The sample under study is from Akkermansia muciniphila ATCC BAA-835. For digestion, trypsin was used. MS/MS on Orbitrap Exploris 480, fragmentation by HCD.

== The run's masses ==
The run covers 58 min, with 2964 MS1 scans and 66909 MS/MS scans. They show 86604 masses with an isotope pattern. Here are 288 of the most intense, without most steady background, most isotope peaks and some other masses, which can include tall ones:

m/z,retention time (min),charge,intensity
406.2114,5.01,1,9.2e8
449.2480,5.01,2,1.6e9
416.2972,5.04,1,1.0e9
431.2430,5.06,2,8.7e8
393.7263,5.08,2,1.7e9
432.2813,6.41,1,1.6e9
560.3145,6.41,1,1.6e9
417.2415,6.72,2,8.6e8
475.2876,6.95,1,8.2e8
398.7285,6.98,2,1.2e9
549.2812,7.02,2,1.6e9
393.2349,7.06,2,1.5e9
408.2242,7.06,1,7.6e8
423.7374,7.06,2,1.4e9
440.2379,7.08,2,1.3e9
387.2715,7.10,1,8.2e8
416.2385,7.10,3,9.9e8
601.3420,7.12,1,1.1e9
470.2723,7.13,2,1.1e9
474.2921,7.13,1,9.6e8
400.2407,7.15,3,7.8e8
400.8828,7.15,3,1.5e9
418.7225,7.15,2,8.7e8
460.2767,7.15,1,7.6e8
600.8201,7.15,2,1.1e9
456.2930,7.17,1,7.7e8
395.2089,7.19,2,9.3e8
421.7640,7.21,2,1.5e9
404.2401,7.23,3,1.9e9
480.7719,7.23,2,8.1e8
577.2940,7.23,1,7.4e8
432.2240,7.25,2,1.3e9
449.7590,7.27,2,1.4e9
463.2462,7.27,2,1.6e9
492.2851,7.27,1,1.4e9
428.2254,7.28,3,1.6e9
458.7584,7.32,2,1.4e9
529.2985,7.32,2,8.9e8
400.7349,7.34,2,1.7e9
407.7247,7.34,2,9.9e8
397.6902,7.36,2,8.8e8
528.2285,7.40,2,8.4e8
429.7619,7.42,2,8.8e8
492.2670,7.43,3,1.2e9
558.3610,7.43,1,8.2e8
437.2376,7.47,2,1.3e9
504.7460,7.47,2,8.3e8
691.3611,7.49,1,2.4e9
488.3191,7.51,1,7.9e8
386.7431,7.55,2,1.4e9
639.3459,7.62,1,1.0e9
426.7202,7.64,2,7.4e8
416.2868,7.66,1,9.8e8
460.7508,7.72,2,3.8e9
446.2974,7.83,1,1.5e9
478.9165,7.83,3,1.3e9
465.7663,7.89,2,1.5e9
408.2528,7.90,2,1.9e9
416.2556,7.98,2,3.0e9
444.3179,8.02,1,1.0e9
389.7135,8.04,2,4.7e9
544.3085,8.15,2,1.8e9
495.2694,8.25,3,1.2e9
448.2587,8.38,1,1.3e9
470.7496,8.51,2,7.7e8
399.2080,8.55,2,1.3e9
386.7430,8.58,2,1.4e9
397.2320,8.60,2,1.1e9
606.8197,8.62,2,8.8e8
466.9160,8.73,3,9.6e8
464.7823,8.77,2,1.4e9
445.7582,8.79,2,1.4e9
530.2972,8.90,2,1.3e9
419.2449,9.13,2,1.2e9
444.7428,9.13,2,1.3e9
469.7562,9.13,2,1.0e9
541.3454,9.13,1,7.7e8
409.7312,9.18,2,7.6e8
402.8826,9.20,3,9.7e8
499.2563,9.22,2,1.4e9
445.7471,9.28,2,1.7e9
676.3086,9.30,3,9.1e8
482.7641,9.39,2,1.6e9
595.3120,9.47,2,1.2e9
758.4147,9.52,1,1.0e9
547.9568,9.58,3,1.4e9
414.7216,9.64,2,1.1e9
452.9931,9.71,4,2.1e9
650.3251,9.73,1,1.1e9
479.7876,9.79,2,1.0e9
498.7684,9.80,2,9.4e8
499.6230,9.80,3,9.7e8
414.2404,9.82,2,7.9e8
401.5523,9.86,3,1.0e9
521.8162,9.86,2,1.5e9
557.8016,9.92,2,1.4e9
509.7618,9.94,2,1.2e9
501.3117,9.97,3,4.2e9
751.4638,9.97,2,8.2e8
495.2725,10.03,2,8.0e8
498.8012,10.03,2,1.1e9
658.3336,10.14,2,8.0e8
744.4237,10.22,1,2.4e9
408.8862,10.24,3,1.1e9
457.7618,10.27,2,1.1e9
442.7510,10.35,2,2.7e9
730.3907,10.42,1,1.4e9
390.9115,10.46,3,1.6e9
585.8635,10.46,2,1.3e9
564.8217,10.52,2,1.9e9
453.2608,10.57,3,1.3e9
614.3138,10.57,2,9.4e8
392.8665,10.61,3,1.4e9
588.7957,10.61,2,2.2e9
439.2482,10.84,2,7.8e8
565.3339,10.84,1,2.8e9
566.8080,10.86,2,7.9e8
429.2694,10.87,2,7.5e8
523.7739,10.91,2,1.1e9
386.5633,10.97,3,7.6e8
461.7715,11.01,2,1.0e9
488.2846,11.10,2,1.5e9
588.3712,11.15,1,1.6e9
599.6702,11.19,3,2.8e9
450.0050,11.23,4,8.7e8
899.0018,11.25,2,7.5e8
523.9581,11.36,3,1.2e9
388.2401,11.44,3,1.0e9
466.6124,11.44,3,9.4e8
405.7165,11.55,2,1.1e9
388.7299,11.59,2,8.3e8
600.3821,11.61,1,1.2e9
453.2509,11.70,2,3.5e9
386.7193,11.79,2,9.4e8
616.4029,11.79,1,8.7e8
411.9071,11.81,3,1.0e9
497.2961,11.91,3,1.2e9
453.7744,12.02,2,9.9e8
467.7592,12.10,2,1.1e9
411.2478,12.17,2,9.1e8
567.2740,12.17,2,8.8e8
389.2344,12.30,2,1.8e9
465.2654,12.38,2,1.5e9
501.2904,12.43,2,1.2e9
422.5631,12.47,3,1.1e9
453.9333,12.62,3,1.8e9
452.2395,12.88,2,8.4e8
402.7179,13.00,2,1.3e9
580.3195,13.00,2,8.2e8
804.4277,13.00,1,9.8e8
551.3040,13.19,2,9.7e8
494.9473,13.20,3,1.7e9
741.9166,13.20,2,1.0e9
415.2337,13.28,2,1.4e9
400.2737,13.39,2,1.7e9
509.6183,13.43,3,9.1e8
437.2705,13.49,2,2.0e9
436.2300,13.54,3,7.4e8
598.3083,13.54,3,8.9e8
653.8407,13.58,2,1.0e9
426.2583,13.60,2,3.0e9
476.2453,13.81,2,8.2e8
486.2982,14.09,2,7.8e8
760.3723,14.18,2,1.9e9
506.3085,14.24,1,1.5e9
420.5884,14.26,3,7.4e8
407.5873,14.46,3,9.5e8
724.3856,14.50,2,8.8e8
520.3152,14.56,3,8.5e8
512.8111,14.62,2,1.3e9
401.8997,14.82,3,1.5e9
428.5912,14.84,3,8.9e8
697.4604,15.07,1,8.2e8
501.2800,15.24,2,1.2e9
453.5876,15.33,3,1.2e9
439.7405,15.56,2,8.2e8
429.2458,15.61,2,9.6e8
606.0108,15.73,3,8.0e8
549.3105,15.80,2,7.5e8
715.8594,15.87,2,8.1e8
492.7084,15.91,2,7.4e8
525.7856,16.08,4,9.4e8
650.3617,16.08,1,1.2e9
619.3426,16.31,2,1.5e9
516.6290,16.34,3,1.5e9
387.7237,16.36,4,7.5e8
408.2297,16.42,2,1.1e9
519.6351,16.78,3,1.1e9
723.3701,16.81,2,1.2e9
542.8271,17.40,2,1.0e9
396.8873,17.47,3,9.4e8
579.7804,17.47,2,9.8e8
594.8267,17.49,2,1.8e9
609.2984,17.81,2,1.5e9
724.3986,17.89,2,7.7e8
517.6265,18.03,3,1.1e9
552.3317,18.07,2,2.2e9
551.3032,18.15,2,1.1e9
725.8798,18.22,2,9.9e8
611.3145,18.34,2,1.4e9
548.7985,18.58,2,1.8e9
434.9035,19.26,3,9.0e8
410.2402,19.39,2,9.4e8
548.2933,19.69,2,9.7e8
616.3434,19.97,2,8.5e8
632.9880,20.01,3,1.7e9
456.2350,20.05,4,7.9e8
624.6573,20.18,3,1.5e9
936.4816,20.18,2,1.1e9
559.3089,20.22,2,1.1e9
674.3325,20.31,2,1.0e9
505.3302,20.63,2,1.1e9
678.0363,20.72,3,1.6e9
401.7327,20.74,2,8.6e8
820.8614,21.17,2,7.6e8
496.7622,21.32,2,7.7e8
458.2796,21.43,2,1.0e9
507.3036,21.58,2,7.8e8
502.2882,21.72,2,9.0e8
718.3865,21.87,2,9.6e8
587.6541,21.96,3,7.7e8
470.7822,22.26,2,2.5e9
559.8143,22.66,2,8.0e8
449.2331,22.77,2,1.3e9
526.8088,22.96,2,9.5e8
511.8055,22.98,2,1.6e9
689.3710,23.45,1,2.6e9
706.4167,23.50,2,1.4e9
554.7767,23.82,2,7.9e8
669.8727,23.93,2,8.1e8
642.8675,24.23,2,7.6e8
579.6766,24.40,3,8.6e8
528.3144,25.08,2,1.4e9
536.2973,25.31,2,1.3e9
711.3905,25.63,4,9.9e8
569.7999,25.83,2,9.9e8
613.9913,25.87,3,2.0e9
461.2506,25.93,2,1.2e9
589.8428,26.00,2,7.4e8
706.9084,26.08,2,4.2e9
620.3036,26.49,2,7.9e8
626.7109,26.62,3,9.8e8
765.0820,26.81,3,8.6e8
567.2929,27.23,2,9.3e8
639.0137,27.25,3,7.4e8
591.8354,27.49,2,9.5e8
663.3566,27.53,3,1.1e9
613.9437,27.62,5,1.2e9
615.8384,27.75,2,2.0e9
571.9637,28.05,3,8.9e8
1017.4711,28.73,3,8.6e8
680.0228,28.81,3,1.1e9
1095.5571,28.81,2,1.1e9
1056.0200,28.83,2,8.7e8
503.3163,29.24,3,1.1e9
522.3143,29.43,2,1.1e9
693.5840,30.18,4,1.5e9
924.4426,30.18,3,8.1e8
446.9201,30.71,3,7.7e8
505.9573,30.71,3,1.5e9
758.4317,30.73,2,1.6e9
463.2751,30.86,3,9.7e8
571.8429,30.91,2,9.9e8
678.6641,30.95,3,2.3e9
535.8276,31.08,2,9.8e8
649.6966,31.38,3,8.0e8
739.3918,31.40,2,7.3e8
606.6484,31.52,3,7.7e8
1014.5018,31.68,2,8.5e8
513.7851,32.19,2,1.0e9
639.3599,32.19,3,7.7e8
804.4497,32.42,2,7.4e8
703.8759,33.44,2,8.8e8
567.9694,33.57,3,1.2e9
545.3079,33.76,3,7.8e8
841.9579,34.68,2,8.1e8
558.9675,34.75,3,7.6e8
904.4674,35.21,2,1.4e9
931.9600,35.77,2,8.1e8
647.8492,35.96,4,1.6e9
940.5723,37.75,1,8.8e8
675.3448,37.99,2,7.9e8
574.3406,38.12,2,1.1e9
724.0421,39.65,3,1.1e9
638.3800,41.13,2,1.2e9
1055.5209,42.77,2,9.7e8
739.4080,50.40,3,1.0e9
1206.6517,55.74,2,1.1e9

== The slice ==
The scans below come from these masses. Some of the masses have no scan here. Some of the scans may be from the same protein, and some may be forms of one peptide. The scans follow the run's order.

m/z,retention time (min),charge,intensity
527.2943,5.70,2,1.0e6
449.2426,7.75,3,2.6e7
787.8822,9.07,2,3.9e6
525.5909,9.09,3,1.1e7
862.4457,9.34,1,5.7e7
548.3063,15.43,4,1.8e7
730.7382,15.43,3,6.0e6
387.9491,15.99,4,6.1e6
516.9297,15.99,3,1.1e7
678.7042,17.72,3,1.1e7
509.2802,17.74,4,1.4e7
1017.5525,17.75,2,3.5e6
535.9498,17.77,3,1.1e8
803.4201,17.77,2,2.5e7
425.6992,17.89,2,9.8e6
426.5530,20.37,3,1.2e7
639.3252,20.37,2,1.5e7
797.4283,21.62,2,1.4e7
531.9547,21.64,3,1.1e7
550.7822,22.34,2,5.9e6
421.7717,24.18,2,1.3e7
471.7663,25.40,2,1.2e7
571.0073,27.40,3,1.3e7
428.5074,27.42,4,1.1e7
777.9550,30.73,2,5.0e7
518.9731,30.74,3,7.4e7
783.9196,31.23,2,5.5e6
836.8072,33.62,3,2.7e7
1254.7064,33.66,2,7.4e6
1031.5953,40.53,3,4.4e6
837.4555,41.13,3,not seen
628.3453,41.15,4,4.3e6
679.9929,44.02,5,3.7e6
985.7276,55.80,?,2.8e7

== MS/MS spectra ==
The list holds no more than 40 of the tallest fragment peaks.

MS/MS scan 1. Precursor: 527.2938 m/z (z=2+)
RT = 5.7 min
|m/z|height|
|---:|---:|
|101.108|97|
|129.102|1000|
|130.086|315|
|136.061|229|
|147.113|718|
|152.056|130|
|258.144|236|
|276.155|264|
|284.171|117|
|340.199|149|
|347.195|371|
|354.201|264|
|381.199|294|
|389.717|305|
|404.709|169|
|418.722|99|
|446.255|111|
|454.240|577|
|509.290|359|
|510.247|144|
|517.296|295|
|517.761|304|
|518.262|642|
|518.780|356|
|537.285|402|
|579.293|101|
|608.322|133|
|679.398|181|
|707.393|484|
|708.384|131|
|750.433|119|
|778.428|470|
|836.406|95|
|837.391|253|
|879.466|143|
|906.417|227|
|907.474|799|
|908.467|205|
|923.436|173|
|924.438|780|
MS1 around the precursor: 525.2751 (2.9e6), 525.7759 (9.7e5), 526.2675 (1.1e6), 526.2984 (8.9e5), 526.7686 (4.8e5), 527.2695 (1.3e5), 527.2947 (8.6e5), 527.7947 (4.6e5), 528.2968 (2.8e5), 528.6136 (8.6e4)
Matched peaks: {"imm. K": 101.108, "y1-H2O": 129.102, "y1-NH3": 130.086, "y1": 147.113, "y2-H2O": 258.144, "y2": 276.155, "y3": 347.195, "b6^2+": 354.201, "b7-NH3^2+": 381.199, "b7^2+": 389.717, "y4": 446.255, "b8^2+": 454.240, "a4": 509.290, "y5": 517.296, "p-NH3^2+": 518.780, "b4": 537.285, "b5": 608.322, "a6": 679.398, "b6": 707.393, "a7": 750.433, "b7": 778.428, "y8-H2O": 879.466, "b8": 907.474}
Best hit: RKHDAVAEK
Conf.: confident, 99%

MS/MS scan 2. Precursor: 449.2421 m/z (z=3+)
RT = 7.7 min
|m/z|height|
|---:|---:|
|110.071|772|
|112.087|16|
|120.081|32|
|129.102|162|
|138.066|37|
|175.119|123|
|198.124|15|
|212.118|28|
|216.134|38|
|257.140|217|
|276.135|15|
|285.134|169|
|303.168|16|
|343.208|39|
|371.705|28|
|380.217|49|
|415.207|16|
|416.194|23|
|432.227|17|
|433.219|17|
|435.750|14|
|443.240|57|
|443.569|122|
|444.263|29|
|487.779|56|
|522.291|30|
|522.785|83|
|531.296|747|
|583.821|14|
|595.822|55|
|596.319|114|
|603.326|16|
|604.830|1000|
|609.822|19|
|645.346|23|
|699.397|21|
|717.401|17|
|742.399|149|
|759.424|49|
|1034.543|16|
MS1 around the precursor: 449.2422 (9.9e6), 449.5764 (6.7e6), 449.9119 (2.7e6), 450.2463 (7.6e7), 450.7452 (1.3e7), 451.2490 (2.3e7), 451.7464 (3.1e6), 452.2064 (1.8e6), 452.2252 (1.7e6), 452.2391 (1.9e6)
Matched peaks: {"imm. H": 110.071, "imm. R-NH3": 112.087, "imm. F": 120.081, "y1": 175.119, "internal SK-H2O": 198.124, "internal SK": 216.134, "a2": 257.140, "b2": 285.134, "internal SSK": 303.168, "y3": 343.208, "y6-NH3^2+": 371.705, "y6^2+": 380.217, "b7-H2O^2+": 415.207, "y7-NH3^2+": 435.750, "p-H2O^3+": 443.240, "p-NH3^3+": 443.569, "y7^2+": 444.263, "y8^2+": 487.779, "y9-H2O^2+": 522.291, "y9-NH3^2+": 522.785, "y9^2+": 531.296, "y10-H2O^2+": 595.822, "y10-NH3^2+": 596.319, "y10^2+": 604.830, "y5-NH3": 645.346, "y6-NH3": 742.399, "y6": 759.424}
Best hit: HFSSKPYRPAR
Conf.: confident, 99%

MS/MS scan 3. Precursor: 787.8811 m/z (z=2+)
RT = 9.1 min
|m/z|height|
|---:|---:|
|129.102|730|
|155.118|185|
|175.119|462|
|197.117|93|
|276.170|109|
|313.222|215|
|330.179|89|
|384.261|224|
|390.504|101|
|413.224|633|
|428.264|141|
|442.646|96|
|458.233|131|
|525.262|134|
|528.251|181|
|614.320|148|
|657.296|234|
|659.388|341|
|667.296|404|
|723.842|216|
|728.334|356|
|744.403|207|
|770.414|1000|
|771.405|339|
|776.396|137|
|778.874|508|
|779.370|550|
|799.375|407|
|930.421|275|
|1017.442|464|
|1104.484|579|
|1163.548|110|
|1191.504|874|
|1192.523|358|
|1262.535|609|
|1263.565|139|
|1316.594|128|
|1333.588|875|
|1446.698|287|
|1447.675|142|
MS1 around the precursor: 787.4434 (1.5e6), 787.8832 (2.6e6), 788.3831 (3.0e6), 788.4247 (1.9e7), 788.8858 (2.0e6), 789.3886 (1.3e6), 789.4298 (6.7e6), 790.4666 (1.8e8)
Matched peaks: {"y1": 175.119, "y2": 276.170, "b3": 313.222, "b4": 384.261, "y3": 413.224, "y4": 528.251, "y5": 657.296, "y13^2+": 667.296, "y14^2+": 723.842, "y6": 728.334, "b8": 776.396, "p-H2O^2+": 778.874, "p-NH3^2+": 779.370, "y7": 799.375, "y8": 930.421, "y9": 1017.442, "y10": 1104.484, "y11": 1191.504, "y12": 1262.535, "y13": 1333.588}
Best hit: KLAASSSMAAEDHTR
Conf.: confident, 99%

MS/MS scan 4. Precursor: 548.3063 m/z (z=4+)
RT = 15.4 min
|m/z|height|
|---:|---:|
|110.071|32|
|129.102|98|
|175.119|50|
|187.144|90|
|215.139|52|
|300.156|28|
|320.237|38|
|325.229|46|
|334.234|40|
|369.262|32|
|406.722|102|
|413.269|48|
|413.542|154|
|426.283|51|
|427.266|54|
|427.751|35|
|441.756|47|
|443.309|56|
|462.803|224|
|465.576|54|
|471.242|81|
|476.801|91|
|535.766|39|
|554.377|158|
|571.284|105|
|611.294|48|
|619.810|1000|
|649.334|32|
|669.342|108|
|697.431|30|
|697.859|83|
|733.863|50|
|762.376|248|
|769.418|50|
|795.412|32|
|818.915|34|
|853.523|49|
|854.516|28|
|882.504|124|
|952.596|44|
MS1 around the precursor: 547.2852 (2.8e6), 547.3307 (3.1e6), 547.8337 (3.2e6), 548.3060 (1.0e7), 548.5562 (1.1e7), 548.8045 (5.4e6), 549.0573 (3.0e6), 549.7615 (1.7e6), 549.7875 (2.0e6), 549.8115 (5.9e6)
Matched peaks: {"y1": 175.119, "internal IGE": 300.156, "b6-H2O^2+": 325.229, "b6^2+": 334.234, "b3": 369.262, "y7^2+": 406.722, "y11^3+": 413.542, "b4": 426.283, "b8^2+": 427.266, "y8^2+": 471.242, "b9^2+": 476.801, "y9^2+": 535.766, "b5": 554.377, "y10^2+": 571.284, "y11-NH3^2+": 611.294, "y11^2+": 619.810, "y12^2+": 669.342, "y13^2+": 733.863, "y14^2+": 762.376, "y7-NH3": 795.412, "y15^2+": 818.915, "b8": 853.523, "b9": 952.596}
Best hit: RVLGKIGEVPAEEPERPASR
Conf.: confident, 99%

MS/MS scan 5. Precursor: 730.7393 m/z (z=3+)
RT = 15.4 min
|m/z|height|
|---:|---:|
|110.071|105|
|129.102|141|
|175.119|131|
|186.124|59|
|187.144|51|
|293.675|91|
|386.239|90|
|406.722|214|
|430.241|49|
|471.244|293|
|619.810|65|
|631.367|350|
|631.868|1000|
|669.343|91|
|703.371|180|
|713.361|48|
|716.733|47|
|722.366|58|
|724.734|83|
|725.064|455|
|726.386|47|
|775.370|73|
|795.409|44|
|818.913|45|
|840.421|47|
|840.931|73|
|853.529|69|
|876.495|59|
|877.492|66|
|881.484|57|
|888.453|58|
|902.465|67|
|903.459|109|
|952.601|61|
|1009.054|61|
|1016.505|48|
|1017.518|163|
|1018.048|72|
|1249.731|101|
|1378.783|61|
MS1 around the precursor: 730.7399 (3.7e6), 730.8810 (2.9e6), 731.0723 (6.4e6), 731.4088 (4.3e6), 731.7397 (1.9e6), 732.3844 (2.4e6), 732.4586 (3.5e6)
Same neutral mass as scan 4, in a different charge state and at about the same time. Shared peaks include scan 4's b8, b9, y1, y7^2+, y8^2+, y11^2+, y12^2+ and y15^2+.
Matched peaks: {"y1": 175.119, "y5^2+": 293.675, "y7^2+": 406.722, "y4": 430.241, "y8^2+": 471.244, "y11^2+": 619.810, "y12^2+": 669.343, "p-H2O^3+": 724.734, "p-NH3^3+": 725.064, "y7-NH3": 795.409, "y15^2+": 818.913, "b8": 853.529, "y17-H2O^2+": 902.465, "b9": 952.601, "y19-NH3^2+": 1009.054, "b12": 1249.731, "b13": 1378.783}
Best hit: RVLGKIGEVPAEEPERPASR
Conf.: fairly confident, 90%

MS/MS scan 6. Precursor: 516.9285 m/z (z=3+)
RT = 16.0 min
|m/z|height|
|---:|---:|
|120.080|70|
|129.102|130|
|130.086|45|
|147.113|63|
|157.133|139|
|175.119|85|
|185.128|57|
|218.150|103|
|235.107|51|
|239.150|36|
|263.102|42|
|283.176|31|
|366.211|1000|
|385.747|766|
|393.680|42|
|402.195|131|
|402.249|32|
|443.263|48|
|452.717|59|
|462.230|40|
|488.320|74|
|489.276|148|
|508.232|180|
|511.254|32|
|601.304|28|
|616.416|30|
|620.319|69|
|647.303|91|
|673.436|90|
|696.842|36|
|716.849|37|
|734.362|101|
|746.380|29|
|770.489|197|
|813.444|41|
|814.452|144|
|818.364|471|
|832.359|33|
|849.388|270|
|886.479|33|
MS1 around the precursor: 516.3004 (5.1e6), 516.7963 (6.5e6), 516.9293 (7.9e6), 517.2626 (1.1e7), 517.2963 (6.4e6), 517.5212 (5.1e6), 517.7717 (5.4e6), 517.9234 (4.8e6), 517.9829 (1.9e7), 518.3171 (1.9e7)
Matched peaks: {"b2-NH3^2+": 120.080, "y1": 175.119, "b2-NH3": 239.150, "y6^2+": 366.211, "y4": 462.230, "p-NH3^3+": 511.254, "y5-NH3": 601.304, "y11^2+": 647.303, "y12-NH3^2+": 716.849, "b7": 818.364}
Best hit: VRMQMGDLREASR
Conf.: fairly confident, 90%

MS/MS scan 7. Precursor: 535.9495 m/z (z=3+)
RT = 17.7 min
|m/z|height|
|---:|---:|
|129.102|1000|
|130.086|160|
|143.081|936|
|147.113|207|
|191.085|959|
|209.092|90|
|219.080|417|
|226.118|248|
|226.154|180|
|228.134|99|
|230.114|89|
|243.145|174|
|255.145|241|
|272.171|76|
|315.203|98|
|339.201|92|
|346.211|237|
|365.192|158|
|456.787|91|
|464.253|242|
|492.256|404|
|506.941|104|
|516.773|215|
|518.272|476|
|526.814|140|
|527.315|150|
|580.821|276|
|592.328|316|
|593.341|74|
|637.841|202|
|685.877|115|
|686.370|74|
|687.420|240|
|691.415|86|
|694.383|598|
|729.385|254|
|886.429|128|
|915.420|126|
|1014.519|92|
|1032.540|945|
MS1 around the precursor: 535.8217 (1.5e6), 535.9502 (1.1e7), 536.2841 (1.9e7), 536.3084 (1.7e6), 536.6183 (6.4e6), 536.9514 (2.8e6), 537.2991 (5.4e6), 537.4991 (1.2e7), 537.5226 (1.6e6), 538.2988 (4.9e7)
Matched peaks: {"y1-H2O": 129.102, "y1-NH3": 130.086, "y1": 147.113, "a2": 191.085, "b2": 219.080, "internal KP": 226.154, "internal LN": 228.134, "internal NK": 243.145, "internal VKS": 315.203, "y6^2+": 346.211, "y4": 464.253, "y13^3+": 506.941, "y9^2+": 516.773, "y10^2+": 580.821, "y11^2+": 637.841, "y6": 691.415, "y12^2+": 694.383, "b8": 915.420, "y9-H2O": 1014.519, "y9": 1032.540}
Best hit: SMLNKPEDVKSMVK
Conf.: confident, 99%

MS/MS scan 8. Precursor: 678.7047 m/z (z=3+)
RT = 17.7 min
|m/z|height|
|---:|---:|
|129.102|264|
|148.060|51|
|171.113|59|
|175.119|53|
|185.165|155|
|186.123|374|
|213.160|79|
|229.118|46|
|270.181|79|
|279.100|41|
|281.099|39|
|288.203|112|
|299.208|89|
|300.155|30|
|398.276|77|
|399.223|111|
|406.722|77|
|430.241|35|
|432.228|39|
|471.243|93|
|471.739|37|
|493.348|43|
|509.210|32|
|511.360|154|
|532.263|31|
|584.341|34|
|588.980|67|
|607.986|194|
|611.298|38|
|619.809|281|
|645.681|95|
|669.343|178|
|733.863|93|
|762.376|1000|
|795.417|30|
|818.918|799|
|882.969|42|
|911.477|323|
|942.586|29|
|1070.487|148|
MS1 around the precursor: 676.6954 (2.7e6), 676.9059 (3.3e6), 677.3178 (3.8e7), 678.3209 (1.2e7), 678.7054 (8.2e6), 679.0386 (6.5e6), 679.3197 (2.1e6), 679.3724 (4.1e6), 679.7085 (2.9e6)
Against scan 5, the neutral mass is about 156.10 Da lighter. The peaks in common include that scan's y1, y4, y7^2+, y8^2+, y11^2+, y12^2+ and y15^2+.
Matched peaks: {"internal LG": 171.113, "y1": 175.119, "a2": 185.165, "internal GK": 186.123, "b2": 213.160, "internal EV": 229.118, "b3": 270.181, "internal LGK": 299.208, "internal IGE": 300.155, "b4": 398.276, "internal IGEV": 399.223, "y7^2+": 406.722, "y4": 430.241, "y8^2+": 471.243, "b5-H2O": 493.348, "b5": 511.360, "y16^3+": 588.980, "y17^3+": 607.986, "y11-NH3^2+": 611.298, "y11^2+": 619.809, "y18^3+": 645.681, "y12^2+": 669.343, "y13^2+": 733.863, "y14^2+": 762.376, "y7-NH3": 795.417, "y15^2+": 818.918, "y16^2+": 882.969, "y17^2+": 911.477}
Best hit: VLGKIGEVPAEEPERPASR
Conf.: confident, 99%

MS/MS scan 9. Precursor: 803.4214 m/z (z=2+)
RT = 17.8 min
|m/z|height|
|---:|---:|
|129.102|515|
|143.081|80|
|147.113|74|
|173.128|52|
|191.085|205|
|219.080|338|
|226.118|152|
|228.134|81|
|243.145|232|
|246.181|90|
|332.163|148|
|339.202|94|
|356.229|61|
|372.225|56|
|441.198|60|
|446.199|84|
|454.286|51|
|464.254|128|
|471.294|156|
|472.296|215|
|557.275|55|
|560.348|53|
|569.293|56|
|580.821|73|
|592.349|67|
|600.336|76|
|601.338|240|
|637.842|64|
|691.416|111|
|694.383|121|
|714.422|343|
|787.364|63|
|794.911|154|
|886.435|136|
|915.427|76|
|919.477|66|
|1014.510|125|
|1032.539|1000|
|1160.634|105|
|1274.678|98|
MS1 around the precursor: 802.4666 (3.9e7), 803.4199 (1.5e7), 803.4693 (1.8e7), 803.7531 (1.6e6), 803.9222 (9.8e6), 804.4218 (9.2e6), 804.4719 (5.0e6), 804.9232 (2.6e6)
The same neutral mass as scan 7, in a different charge state and at about the same time. Recurring here: that scan's b8, y1, y4, y6, y9, y10^2+, y11^2+ and y12^2+.
Matched peaks: {"y1-H2O": 129.102, "y1": 147.113, "a2": 191.085, "b2": 219.080, "internal LN": 228.134, "internal NK": 243.145, "y2": 246.181, "b3": 332.163, "internal LNK": 356.229, "internal PEDV": 441.198, "y4": 464.254, "b5-NH3": 557.275, "internal PEDVK": 569.293, "y10^2+": 580.821, "y5": 592.349, "y11^2+": 637.842, "y6": 691.416, "y12^2+": 694.383, "p-NH3^2+": 794.911, "b8": 915.427, "y9": 1032.539, "y10": 1160.634, "y11": 1274.678}
Best hit: SMLNKPEDVKSMVK
Conf.: confident, 99%

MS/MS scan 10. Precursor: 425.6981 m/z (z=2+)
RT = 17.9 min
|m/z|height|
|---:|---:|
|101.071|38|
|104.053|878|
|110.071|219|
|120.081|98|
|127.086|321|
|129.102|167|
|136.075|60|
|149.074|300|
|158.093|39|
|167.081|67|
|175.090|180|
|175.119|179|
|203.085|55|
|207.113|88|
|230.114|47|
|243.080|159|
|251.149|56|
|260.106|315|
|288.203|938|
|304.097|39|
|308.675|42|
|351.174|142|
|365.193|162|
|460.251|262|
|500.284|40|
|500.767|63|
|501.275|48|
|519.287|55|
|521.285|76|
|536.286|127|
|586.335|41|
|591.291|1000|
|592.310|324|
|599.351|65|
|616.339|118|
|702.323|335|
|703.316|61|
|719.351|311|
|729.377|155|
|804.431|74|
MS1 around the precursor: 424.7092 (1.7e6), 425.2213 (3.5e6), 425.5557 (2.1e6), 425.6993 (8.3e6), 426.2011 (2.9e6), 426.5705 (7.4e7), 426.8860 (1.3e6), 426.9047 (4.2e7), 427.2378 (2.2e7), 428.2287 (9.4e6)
Matched peaks: {"imm. Q": 101.071, "imm. M": 104.053, "y1-NH3": 158.093, "y1": 175.119, "b2-NH3": 243.080, "b2": 260.106, "y2": 288.203, "internal MGD": 304.097, "y6-H2O^2+": 351.174, "y4": 460.251, "y5": 591.291, "y6-NH3": 702.323, "y6": 719.351}
Best hit: MQMGDLR
Conf.: confident, 99%

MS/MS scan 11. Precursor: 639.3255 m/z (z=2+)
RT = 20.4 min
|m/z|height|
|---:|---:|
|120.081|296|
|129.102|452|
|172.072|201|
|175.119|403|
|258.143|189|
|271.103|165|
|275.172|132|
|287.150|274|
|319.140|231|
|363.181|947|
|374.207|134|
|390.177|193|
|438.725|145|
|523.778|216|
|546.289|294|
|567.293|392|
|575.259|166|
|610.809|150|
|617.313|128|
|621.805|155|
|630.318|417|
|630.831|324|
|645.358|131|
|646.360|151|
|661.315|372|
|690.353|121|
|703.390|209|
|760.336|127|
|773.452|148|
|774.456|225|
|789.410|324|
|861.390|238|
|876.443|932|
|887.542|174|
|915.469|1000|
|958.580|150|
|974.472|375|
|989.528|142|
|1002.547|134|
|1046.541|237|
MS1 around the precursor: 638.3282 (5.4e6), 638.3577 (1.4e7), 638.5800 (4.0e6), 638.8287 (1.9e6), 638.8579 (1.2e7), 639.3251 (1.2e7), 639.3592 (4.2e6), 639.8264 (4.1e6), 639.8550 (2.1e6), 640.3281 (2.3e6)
Matched peaks: {"imm. F": 120.081, "y1": 175.119, "b2-NH3": 287.150, "y3": 363.181, "y5": 575.259, "p-H2O^2+": 630.318, "b6": 703.390, "y7": 760.336, "y8": 861.390, "b8": 915.469, "y9": 974.472}
Best hit: FRLTANPDMGR
Conf.: confident, 99%
Probable co-eluting peptide: GNFAIKVGVDQK, charge 2, m/z 638.36; its peaks: b2 172.072, y2 275.172, b3 319.140, b4 390.177, y5 546.289, y6 645.358, y7 773.452

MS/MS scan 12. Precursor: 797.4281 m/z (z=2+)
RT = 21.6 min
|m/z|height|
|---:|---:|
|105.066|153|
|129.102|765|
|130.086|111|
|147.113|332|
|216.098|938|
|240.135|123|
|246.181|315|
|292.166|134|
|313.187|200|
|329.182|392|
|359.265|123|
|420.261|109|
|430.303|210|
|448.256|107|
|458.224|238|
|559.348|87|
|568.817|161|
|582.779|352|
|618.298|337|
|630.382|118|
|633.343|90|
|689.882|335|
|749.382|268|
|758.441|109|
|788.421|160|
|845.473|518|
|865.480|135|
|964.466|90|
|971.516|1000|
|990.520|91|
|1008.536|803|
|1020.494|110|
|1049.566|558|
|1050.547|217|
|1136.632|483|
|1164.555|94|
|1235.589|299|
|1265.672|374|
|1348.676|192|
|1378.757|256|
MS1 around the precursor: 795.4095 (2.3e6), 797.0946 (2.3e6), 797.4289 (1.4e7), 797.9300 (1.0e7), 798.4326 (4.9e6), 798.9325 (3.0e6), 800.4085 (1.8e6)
Matched peaks: {"y1-H2O": 129.102, "y1-NH3": 130.086, "y1": 147.113, "b2": 216.098, "y2": 246.181, "internal KY": 292.166, "b3": 329.182, "y3": 359.265, "y4": 430.303, "b4": 458.224, "y5": 559.348, "y10^2+": 568.817, "b10^2+": 582.779, "b11^2+": 618.298, "y6": 630.382, "y11^2+": 633.343, "y12^2+": 689.882, "b6": 749.382, "y7": 758.441, "p-H2O^2+": 788.421, "y8": 845.473, "b8": 964.466, "y9-H2O": 990.520, "y9": 1008.536, "y10": 1136.632, "b10": 1164.555, "b11": 1235.589, "y11": 1265.672, "b12": 1348.676, "y12": 1378.757}
Best hit: SQLEKYSQAEALVK
Conf.: confident, 99%

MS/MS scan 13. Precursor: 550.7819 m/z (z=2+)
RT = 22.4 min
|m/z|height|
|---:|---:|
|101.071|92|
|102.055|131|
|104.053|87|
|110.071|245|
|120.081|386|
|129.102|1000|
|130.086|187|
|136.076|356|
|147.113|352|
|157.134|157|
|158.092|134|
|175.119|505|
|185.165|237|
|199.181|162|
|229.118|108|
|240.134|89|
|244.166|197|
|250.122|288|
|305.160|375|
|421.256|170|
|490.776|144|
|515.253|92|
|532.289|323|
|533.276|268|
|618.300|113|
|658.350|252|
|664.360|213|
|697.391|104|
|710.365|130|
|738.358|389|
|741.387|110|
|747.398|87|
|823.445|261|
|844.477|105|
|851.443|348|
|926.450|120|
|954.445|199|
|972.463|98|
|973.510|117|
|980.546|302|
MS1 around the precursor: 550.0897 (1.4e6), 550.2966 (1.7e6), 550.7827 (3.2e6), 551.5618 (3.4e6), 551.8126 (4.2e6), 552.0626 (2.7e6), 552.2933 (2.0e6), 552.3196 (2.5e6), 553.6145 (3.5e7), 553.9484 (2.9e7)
Matched peaks: {"imm. E": 102.055, "imm. F": 120.081, "y1-H2O": 129.102, "y1-NH3": 130.086, "y1": 147.113, "y2": 250.122, "a6": 710.365, "b6": 738.358, "a7": 823.445, "b7": 851.443, "a8": 926.450, "b8": 954.445}
Best hit: FERFSALCK
Conf.: leaning, 65%

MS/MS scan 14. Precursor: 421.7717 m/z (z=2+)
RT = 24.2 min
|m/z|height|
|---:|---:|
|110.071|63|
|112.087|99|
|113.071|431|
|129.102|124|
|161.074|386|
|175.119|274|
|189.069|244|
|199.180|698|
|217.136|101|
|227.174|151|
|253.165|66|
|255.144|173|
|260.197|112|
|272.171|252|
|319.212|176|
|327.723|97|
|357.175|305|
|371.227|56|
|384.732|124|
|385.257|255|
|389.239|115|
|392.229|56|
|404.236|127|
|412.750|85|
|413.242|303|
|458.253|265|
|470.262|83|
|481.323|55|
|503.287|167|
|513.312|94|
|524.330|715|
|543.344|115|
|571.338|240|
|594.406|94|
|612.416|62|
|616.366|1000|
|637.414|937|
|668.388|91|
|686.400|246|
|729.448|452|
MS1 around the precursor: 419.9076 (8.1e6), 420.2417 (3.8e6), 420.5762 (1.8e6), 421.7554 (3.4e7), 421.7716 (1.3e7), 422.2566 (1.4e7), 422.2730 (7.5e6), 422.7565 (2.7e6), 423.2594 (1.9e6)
Matched peaks: {"y1-H2O": 129.102, "a2": 199.180, "b2": 227.174, "y2": 260.197, "internal LNE": 357.175, "y3-H2O": 371.227, "y3": 389.239, "internal ILNE": 470.262, "y4": 503.287, "y5": 616.366, "y6": 729.448}
Best hit: IILNELK
Conf.: confident, 99%

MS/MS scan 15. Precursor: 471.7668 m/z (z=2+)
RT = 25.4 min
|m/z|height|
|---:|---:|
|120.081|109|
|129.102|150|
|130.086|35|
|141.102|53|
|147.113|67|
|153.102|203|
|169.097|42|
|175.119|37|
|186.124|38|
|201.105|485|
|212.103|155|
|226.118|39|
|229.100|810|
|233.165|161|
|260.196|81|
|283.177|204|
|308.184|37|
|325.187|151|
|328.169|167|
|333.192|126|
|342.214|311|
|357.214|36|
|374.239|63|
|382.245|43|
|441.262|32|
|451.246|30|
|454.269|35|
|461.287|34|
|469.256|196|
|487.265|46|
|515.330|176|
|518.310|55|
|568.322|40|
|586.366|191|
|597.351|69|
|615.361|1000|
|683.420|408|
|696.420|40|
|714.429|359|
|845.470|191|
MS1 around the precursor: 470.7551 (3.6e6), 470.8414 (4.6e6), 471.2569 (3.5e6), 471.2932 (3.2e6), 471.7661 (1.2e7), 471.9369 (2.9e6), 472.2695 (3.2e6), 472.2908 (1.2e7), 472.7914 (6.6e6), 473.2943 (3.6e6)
Matched peaks: {"y1-H2O": 129.102, "y1-NH3": 130.086, "y1": 147.113}
Best hit: LKNPEDVK
Conf.: tentative, 60%

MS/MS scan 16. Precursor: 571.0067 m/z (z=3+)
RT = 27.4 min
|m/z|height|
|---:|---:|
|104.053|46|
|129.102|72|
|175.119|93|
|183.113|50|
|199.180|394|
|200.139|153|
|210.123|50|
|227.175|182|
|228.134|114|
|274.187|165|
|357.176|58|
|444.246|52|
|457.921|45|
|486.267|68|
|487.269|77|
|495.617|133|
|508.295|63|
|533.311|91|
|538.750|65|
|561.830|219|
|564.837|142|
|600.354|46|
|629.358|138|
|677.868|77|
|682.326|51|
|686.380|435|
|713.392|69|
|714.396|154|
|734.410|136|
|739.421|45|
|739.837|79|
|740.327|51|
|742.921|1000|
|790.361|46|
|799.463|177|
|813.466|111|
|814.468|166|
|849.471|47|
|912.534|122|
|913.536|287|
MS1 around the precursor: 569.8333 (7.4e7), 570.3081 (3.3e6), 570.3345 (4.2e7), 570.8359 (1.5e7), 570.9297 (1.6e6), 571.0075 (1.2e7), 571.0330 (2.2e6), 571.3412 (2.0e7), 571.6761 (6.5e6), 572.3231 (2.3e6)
Matched peaks: {"imm. M": 104.053, "y1": 175.119, "a2": 199.180, "internal LN-CO": 200.139, "b2": 227.175, "internal LN": 228.134, "internal LNE": 357.176, "y7^2+": 444.246, "y11^3+": 457.921, "y12^3+": 495.617, "y8^2+": 508.295, "y13^3+": 533.311, "y9^2+": 564.837, "y10^2+": 629.358, "y11-NH3^2+": 677.868, "y11^2+": 686.380, "y12-NH3^2+": 734.410, "y6-NH3": 739.421, "y12^2+": 742.921, "y13^2+": 799.463}
Best hit: IILNELKMPLNTRR
Conf.: confident, 99%

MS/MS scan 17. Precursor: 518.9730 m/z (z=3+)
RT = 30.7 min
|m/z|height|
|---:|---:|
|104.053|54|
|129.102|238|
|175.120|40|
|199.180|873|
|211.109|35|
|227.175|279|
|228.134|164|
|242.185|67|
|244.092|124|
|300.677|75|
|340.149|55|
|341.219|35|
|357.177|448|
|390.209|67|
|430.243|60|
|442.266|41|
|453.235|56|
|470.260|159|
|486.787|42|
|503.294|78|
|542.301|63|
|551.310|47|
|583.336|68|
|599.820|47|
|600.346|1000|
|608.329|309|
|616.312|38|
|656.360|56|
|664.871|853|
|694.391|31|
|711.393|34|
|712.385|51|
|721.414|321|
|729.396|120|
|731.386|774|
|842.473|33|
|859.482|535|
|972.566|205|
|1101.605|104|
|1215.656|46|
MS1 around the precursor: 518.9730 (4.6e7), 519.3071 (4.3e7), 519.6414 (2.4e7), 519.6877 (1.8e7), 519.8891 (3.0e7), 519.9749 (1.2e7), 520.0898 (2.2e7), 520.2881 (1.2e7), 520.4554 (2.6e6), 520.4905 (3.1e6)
Against scan 16, the neutral mass is about 156.10 Da lighter. Recurring here: that scan's b2 and y1. Shifted by that mass, divided by the ion's charge: that scan's y8^2+ to 430.243 (y7^2+ here), y9^2+ to 486.787 (y8^2+ here), y10^2+ to 551.310 (y9^2+ here), y11^2+ to 608.329 (y10^2+ here), y12^2+ to 664.871 (y11^2+ here).
Matched peaks: {"imm. M": 104.053, "y1": 175.120, "a2": 199.180, "b2": 227.175, "internal LN": 228.134, "internal LK": 242.185, "internal NE": 244.092, "y5^2+": 300.677, "internal ILN": 341.219, "internal LNE": 357.177, "y3": 390.209, "y7^2+": 430.243, "internal ILNE": 470.260, "y8^2+": 486.787, "y4": 503.294, "y9-H2O^2+": 542.301, "y9^2+": 551.310, "y10-NH3^2+": 599.820, "y5": 600.346, "y10^2+": 608.329, "y11-NH3^2+": 656.360, "y11^2+": 664.871, "y12^2+": 721.414, "y6": 731.386, "y7": 859.482, "y8": 972.566, "y9": 1101.605, "y10": 1215.656}
Best hit: IILNELKMPLNTR
Conf.: confident, 99%

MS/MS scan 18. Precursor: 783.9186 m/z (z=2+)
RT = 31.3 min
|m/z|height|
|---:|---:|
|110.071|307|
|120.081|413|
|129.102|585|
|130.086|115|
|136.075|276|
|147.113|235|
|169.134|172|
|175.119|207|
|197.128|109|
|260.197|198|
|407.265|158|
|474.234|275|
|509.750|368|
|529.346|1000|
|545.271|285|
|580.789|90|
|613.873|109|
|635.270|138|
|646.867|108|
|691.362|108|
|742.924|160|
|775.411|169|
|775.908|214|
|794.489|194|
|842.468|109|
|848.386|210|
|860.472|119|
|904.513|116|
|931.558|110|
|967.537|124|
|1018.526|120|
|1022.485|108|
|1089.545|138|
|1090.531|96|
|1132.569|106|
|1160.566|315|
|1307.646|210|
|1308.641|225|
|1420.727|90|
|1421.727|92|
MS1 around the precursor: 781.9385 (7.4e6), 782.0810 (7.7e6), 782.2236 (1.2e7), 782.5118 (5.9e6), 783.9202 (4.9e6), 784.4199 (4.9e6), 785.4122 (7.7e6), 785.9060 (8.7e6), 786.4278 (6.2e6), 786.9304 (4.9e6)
Matched peaks: {"imm. F": 120.081, "y1-H2O": 129.102, "y1-NH3": 130.086, "imm. Y": 136.075, "y1": 147.113, "y2": 260.197, "y3": 407.265, "b8^2+": 474.234, "b9^2+": 509.750, "b10^2+": 545.271, "b11^2+": 580.789, "b5": 635.270, "p-NH3^2+": 775.411, "p-NH3^2+ M+1": 775.908, "b7": 848.386, "b10": 1089.545, "a11": 1132.569, "b11": 1160.566, "b12": 1307.646, "b12 M+1": 1308.641, "b13": 1420.727, "b13 M+1": 1421.727}
Best hit: RAYEDVNVAAAFLK
Conf.: confident, 99%

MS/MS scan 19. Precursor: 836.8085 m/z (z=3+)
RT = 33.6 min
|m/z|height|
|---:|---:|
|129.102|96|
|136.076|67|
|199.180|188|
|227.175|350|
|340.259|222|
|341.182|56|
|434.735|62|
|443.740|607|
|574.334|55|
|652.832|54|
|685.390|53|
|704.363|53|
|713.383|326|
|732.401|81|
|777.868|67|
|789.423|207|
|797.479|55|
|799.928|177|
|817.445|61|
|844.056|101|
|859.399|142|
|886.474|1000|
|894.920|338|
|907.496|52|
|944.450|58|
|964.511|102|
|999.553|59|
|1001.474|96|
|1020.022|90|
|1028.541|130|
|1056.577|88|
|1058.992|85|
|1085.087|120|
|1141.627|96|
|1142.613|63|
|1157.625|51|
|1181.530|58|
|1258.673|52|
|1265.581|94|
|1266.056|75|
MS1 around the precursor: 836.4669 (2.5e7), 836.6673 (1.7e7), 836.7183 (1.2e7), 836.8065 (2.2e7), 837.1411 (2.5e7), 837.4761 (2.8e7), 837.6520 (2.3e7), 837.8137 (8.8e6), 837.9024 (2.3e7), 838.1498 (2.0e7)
Matched peaks: {"a2": 199.180, "b2": 227.175, "b3": 340.259, "internal PDK": 341.182, "y10-H2O^2+": 434.735, "y10^2+": 443.740, "y6": 574.334, "y8": 732.401, "y9": 789.423, "b7": 797.479, "y17^2+": 799.928, "y10": 886.474, "y20^2+": 964.511, "y11": 999.553, "y21-NH3^2+": 1020.022, "y21^2+": 1028.541, "y12": 1056.577, "y22^2+": 1085.087, "y23^2+": 1141.627, "y13": 1157.625, "y14": 1258.673}
Best hit: ILLLQDTLPDKTTGLPGGTGSAIAR
Conf.: confident, 99%

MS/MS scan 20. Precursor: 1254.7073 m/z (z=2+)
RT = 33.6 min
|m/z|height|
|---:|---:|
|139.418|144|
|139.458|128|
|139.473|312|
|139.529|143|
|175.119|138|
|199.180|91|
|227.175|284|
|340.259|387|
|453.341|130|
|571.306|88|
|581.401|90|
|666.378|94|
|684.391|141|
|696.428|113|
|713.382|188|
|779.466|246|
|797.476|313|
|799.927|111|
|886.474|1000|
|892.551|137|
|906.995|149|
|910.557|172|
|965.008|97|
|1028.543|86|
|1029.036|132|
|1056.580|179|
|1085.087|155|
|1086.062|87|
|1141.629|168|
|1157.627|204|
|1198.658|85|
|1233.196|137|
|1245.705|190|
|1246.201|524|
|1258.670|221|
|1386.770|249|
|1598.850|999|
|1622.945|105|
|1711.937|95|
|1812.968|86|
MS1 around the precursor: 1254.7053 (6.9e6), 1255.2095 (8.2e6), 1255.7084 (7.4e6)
Same neutral mass as scan 19, in a different charge state and at about the same time. Recurring here: scan 19's y10, y12, y13, y14, y17^2+, y21^2+, y22^2+ and y23^2+.
Matched peaks: {"y1": 175.119, "a2": 199.180, "b2": 227.175, "b3": 340.259, "b4": 453.341, "b5": 581.401, "b6": 696.428, "b7-H2O": 779.466, "b7": 797.476, "y17^2+": 799.927, "y10": 886.474, "b8-H2O": 892.551, "y19^2+": 906.995, "b8": 910.557, "y21^2+": 1028.543, "y21^2+ M+1": 1029.036, "y12": 1056.580, "y22^2+": 1085.087, "y23^2+": 1141.629, "y13": 1157.627, "p-H2O^2+": 1245.705, "p-NH3^2+": 1246.201, "y14": 1258.670, "y15": 1386.770, "y17": 1598.850, "b15": 1622.945, "y18": 1711.937, "y19": 1812.968}
Best hit: ILLLQDTLPDKTTGLPGGTGSAIAR
Conf.: confident, 99%

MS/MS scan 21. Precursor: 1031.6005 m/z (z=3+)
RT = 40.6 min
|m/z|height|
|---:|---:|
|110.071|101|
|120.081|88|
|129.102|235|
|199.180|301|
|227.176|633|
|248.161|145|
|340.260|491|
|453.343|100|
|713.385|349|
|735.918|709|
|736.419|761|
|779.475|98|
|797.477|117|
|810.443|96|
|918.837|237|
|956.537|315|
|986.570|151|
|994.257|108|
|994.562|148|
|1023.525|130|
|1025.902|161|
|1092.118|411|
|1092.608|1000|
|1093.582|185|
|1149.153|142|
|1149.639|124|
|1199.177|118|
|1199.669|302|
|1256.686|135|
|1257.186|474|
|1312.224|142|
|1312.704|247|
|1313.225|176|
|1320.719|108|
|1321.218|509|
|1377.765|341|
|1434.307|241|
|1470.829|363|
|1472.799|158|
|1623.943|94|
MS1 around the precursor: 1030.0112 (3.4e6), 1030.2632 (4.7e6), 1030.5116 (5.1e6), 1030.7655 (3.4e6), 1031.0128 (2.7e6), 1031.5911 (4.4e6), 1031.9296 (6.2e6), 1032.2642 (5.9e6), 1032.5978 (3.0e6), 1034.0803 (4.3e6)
Against scan 19, this peptide measures about 584.38 Da heavier. Recurring here: scan 19's b2, b3 and b7. Moved by the same mass, divided by the ion's charge: that scan's y10 to 1470.829 (y15 here), y10^2+ to 735.918 (y15^2+ here), y20^2+ to 1256.686 (y25^2+ here), y21^2+ to 1320.719 (y26^2+ here).
Matched peaks: {"y1-H2O": 129.102, "a2": 199.180, "b2": 227.176, "y2": 248.161, "b3": 340.260, "b4": 453.343, "y15^2+": 735.918, "y15^2+ M+1": 736.419, "b7": 797.477, "y24^2+": 1199.177, "y24^2+ M+1": 1199.669, "y25^2+": 1256.686, "y26^2+": 1320.719, "y15": 1470.829}
Best hit: ILLLQDTLPDKTTGLPGGTGSAIARELLTK
Conf.: fairly confident, 90%

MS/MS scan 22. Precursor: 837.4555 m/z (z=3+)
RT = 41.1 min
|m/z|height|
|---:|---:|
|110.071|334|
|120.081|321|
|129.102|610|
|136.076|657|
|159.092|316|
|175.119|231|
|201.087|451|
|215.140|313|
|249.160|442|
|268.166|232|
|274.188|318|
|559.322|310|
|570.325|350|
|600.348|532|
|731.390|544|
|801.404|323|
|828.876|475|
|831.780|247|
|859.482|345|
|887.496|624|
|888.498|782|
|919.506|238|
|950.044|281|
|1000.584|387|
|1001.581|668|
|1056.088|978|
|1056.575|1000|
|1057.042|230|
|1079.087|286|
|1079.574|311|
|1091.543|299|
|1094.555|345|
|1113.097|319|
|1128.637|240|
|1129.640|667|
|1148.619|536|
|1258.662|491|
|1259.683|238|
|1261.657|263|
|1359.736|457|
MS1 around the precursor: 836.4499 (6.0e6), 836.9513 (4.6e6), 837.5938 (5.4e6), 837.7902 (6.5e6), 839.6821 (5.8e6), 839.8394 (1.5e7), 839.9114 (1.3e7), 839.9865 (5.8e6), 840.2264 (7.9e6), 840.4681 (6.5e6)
Compared with scan 17, the neutral mass is about 955.45 Da heavier. Recurring here: scan 17's y1, y5, y6 and y7.
Matched peaks: {"y1": 175.119, "b2": 215.140, "b3-H2O": 268.166, "y5": 600.348, "y6": 731.390, "p-NH3^3+": 831.780, "y7": 859.482, "y16^2+": 950.044, "y18^2+": 1056.088, "y19^2+": 1113.097, "y20^2+": 1148.619}
Best hit: LTANPDMGRIILNELKMPLNTR
Conf.: fairly confident, 90%

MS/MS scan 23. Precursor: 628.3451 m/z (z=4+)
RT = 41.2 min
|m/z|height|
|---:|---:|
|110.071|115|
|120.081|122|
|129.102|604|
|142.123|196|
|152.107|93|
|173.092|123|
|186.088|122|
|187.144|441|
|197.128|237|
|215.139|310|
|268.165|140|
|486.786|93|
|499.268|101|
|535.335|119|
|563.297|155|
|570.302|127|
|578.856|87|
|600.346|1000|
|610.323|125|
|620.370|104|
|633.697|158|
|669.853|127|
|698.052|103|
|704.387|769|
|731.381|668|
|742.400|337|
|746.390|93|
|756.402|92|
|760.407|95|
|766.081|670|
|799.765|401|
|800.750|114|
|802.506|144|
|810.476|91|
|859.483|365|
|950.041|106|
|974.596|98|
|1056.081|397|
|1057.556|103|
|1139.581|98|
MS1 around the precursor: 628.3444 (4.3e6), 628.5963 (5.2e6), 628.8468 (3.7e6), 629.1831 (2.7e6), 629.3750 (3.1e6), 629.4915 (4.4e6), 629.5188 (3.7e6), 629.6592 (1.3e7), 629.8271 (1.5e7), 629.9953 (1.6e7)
Same neutral mass as scan 22, in a different charge state and at about the same time. Shared peaks include that scan's b2, y5, y6, y7, y16^2+ and y18^2+.
Matched peaks: {"internal TA": 173.092, "internal AN": 186.088, "a2": 187.144, "b2-H2O": 197.128, "b2": 215.139, "b3-H2O": 268.165, "y8^2+": 486.786, "y5": 600.346, "y16^3+": 633.697, "y18^3+": 704.387, "y6": 731.381, "y19^3+": 742.400, "y20^3+": 766.081, "y21^3+": 799.765, "y7": 859.483, "y16^2+": 950.041, "y18^2+": 1056.081}
Best hit: LTANPDMGRIILNELKMPLNTR
Conf.: fairly confident, 90%

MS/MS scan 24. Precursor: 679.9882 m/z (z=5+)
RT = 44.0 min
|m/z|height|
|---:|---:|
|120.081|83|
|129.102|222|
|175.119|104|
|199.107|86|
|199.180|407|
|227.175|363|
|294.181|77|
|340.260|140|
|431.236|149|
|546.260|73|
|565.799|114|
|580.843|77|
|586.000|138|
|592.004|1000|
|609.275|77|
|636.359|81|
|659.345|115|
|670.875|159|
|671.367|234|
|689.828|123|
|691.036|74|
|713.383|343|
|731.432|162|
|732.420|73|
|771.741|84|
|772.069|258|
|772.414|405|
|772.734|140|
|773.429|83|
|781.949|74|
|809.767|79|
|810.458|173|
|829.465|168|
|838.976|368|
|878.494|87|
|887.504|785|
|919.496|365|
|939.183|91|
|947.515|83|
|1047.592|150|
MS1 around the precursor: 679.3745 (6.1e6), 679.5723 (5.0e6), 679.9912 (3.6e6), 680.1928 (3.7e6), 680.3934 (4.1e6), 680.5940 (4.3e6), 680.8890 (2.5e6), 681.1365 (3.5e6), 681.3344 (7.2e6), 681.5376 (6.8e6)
Relative to scan 19, this peptide measures about 887.50 Da heavier. Shared peaks include that scan's b2 and b3. Moved by the same mass, divided by the ion's charge: that scan's y10^2+ to 887.504 (y17^2+ here).
Matched peaks: {"imm. F": 120.081, "y1": 175.119, "a2": 199.180, "b2": 227.175, "b3": 340.260, "y17^3+": 592.004, "y13^2+": 731.432, "y14^2+": 781.949, "y15^2+": 810.458, "y24^3+": 829.465, "y16^2+": 838.976, "y17-H2O^2+": 878.494, "y17^2+": 887.504, "y27^3+": 939.183}
Best hit: ILLLQDTLPDKTTGLPGGTGSAIARELLTKFR
Conf.: fairly confident, 90%

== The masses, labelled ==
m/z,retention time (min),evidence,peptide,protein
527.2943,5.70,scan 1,RKHDAVAEK,Uncharacterized protein (B2UMH9)
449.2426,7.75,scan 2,HFSSKPYRPAR,Uncharacterized protein (B2UMH9)
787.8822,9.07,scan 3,KLAASSSMAAEDHTR,Uncharacterized protein (B2UMH9)
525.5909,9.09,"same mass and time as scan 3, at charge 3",KLAASSSMAAEDHTR,Uncharacterized protein (B2UMH9)
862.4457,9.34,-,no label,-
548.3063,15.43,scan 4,RVLGKIGEVPAEEPERPASR,Uncharacterized protein (B2UMH9)
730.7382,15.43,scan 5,RVLGKIGEVPAEEPERPASR,Uncharacterized protein (B2UMH9)
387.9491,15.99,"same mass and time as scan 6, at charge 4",VRMQMGDLREASR,Uncharacterized protein (B2UMH9)
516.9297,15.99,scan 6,VRMQMGDLREASR,Uncharacterized protein (B2UMH9)
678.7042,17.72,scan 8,VLGKIGEVPAEEPERPASR,Uncharacterized protein (B2UMH9)
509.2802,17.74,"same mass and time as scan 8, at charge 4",VLGKIGEVPAEEPERPASR,Uncharacterized protein (B2UMH9)
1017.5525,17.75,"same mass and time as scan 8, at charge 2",VLGKIGEVPAEEPERPASR,Uncharacterized protein (B2UMH9)
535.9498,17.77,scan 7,SMLNKPEDVKSMVK,Uncharacterized protein (B2UMH9)
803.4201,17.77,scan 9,SMLNKPEDVKSMVK,Uncharacterized protein (B2UMH9)
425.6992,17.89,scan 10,MQMGDLR,Uncharacterized protein (B2UMH9)
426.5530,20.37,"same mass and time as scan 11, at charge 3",FRLTANPDMGR,Uncharacterized protein (B2UMH9)
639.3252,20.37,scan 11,FRLTANPDMGR,Uncharacterized protein (B2UMH9)
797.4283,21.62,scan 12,SQLEKYSQAEALVK,Uncharacterized protein (B2UMH9)
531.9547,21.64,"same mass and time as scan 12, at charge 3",SQLEKYSQAEALVK,Uncharacterized protein (B2UMH9)
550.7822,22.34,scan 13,FERFSALCK (uncertain),"Uncharacterized protein (B2UMH9), if the peptide is right"
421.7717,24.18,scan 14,IILNELK,Uncharacterized protein (B2UMH9)
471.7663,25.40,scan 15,LKNPEDVK (uncertain),"a variant or close relative of Uncharacterized protein (B2UMH9), if the peptide is right"
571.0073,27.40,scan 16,IILNELKMPLNTRR,Uncharacterized protein (B2UMH9)
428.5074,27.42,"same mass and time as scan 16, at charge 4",IILNELKMPLNTRR,Uncharacterized protein (B2UMH9)
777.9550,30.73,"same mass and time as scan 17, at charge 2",IILNELKMPLNTR,Uncharacterized protein (B2UMH9)
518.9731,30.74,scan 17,IILNELKMPLNTR,Uncharacterized protein (B2UMH9)
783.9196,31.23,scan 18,RAYEDVNVAAAFLK,Uncharacterized protein (B2UMH9)
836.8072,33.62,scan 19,ILLLQDTLPDKTTGLPGGTGSAIAR,Uncharacterized protein (B2UMH9)
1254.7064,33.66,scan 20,ILLLQDTLPDKTTGLPGGTGSAIAR,Uncharacterized protein (B2UMH9)
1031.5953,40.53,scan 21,ILLLQDTLPDKTTGLPGGTGSAIARELLTK,Uncharacterized protein (B2UMH9)
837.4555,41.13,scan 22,LTANPDMGRIILNELKMPLNTR,Uncharacterized protein (B2UMH9)
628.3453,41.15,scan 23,LTANPDMGRIILNELKMPLNTR,Uncharacterized protein (B2UMH9)
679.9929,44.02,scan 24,ILLLQDTLPDKTTGLPGGTGSAIARELLTKFR,Uncharacterized protein (B2UMH9)
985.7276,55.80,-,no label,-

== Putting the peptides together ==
- Scans 1, 2, 3, 4, 5, 6, 7, 8, 9, 10, 11, 12, 14, 16, 17, 18, 19, 20, 21, 22, 23 and 24: 18 peptides of Uncharacterized protein (Amuc_1717, B2UMH9). These scans cover residues 6-16, 131-145, 160-168, 219-287, 328-340, 374-401 and 507-526 of its 530 residues. Scans 13 and 15 may belong here too.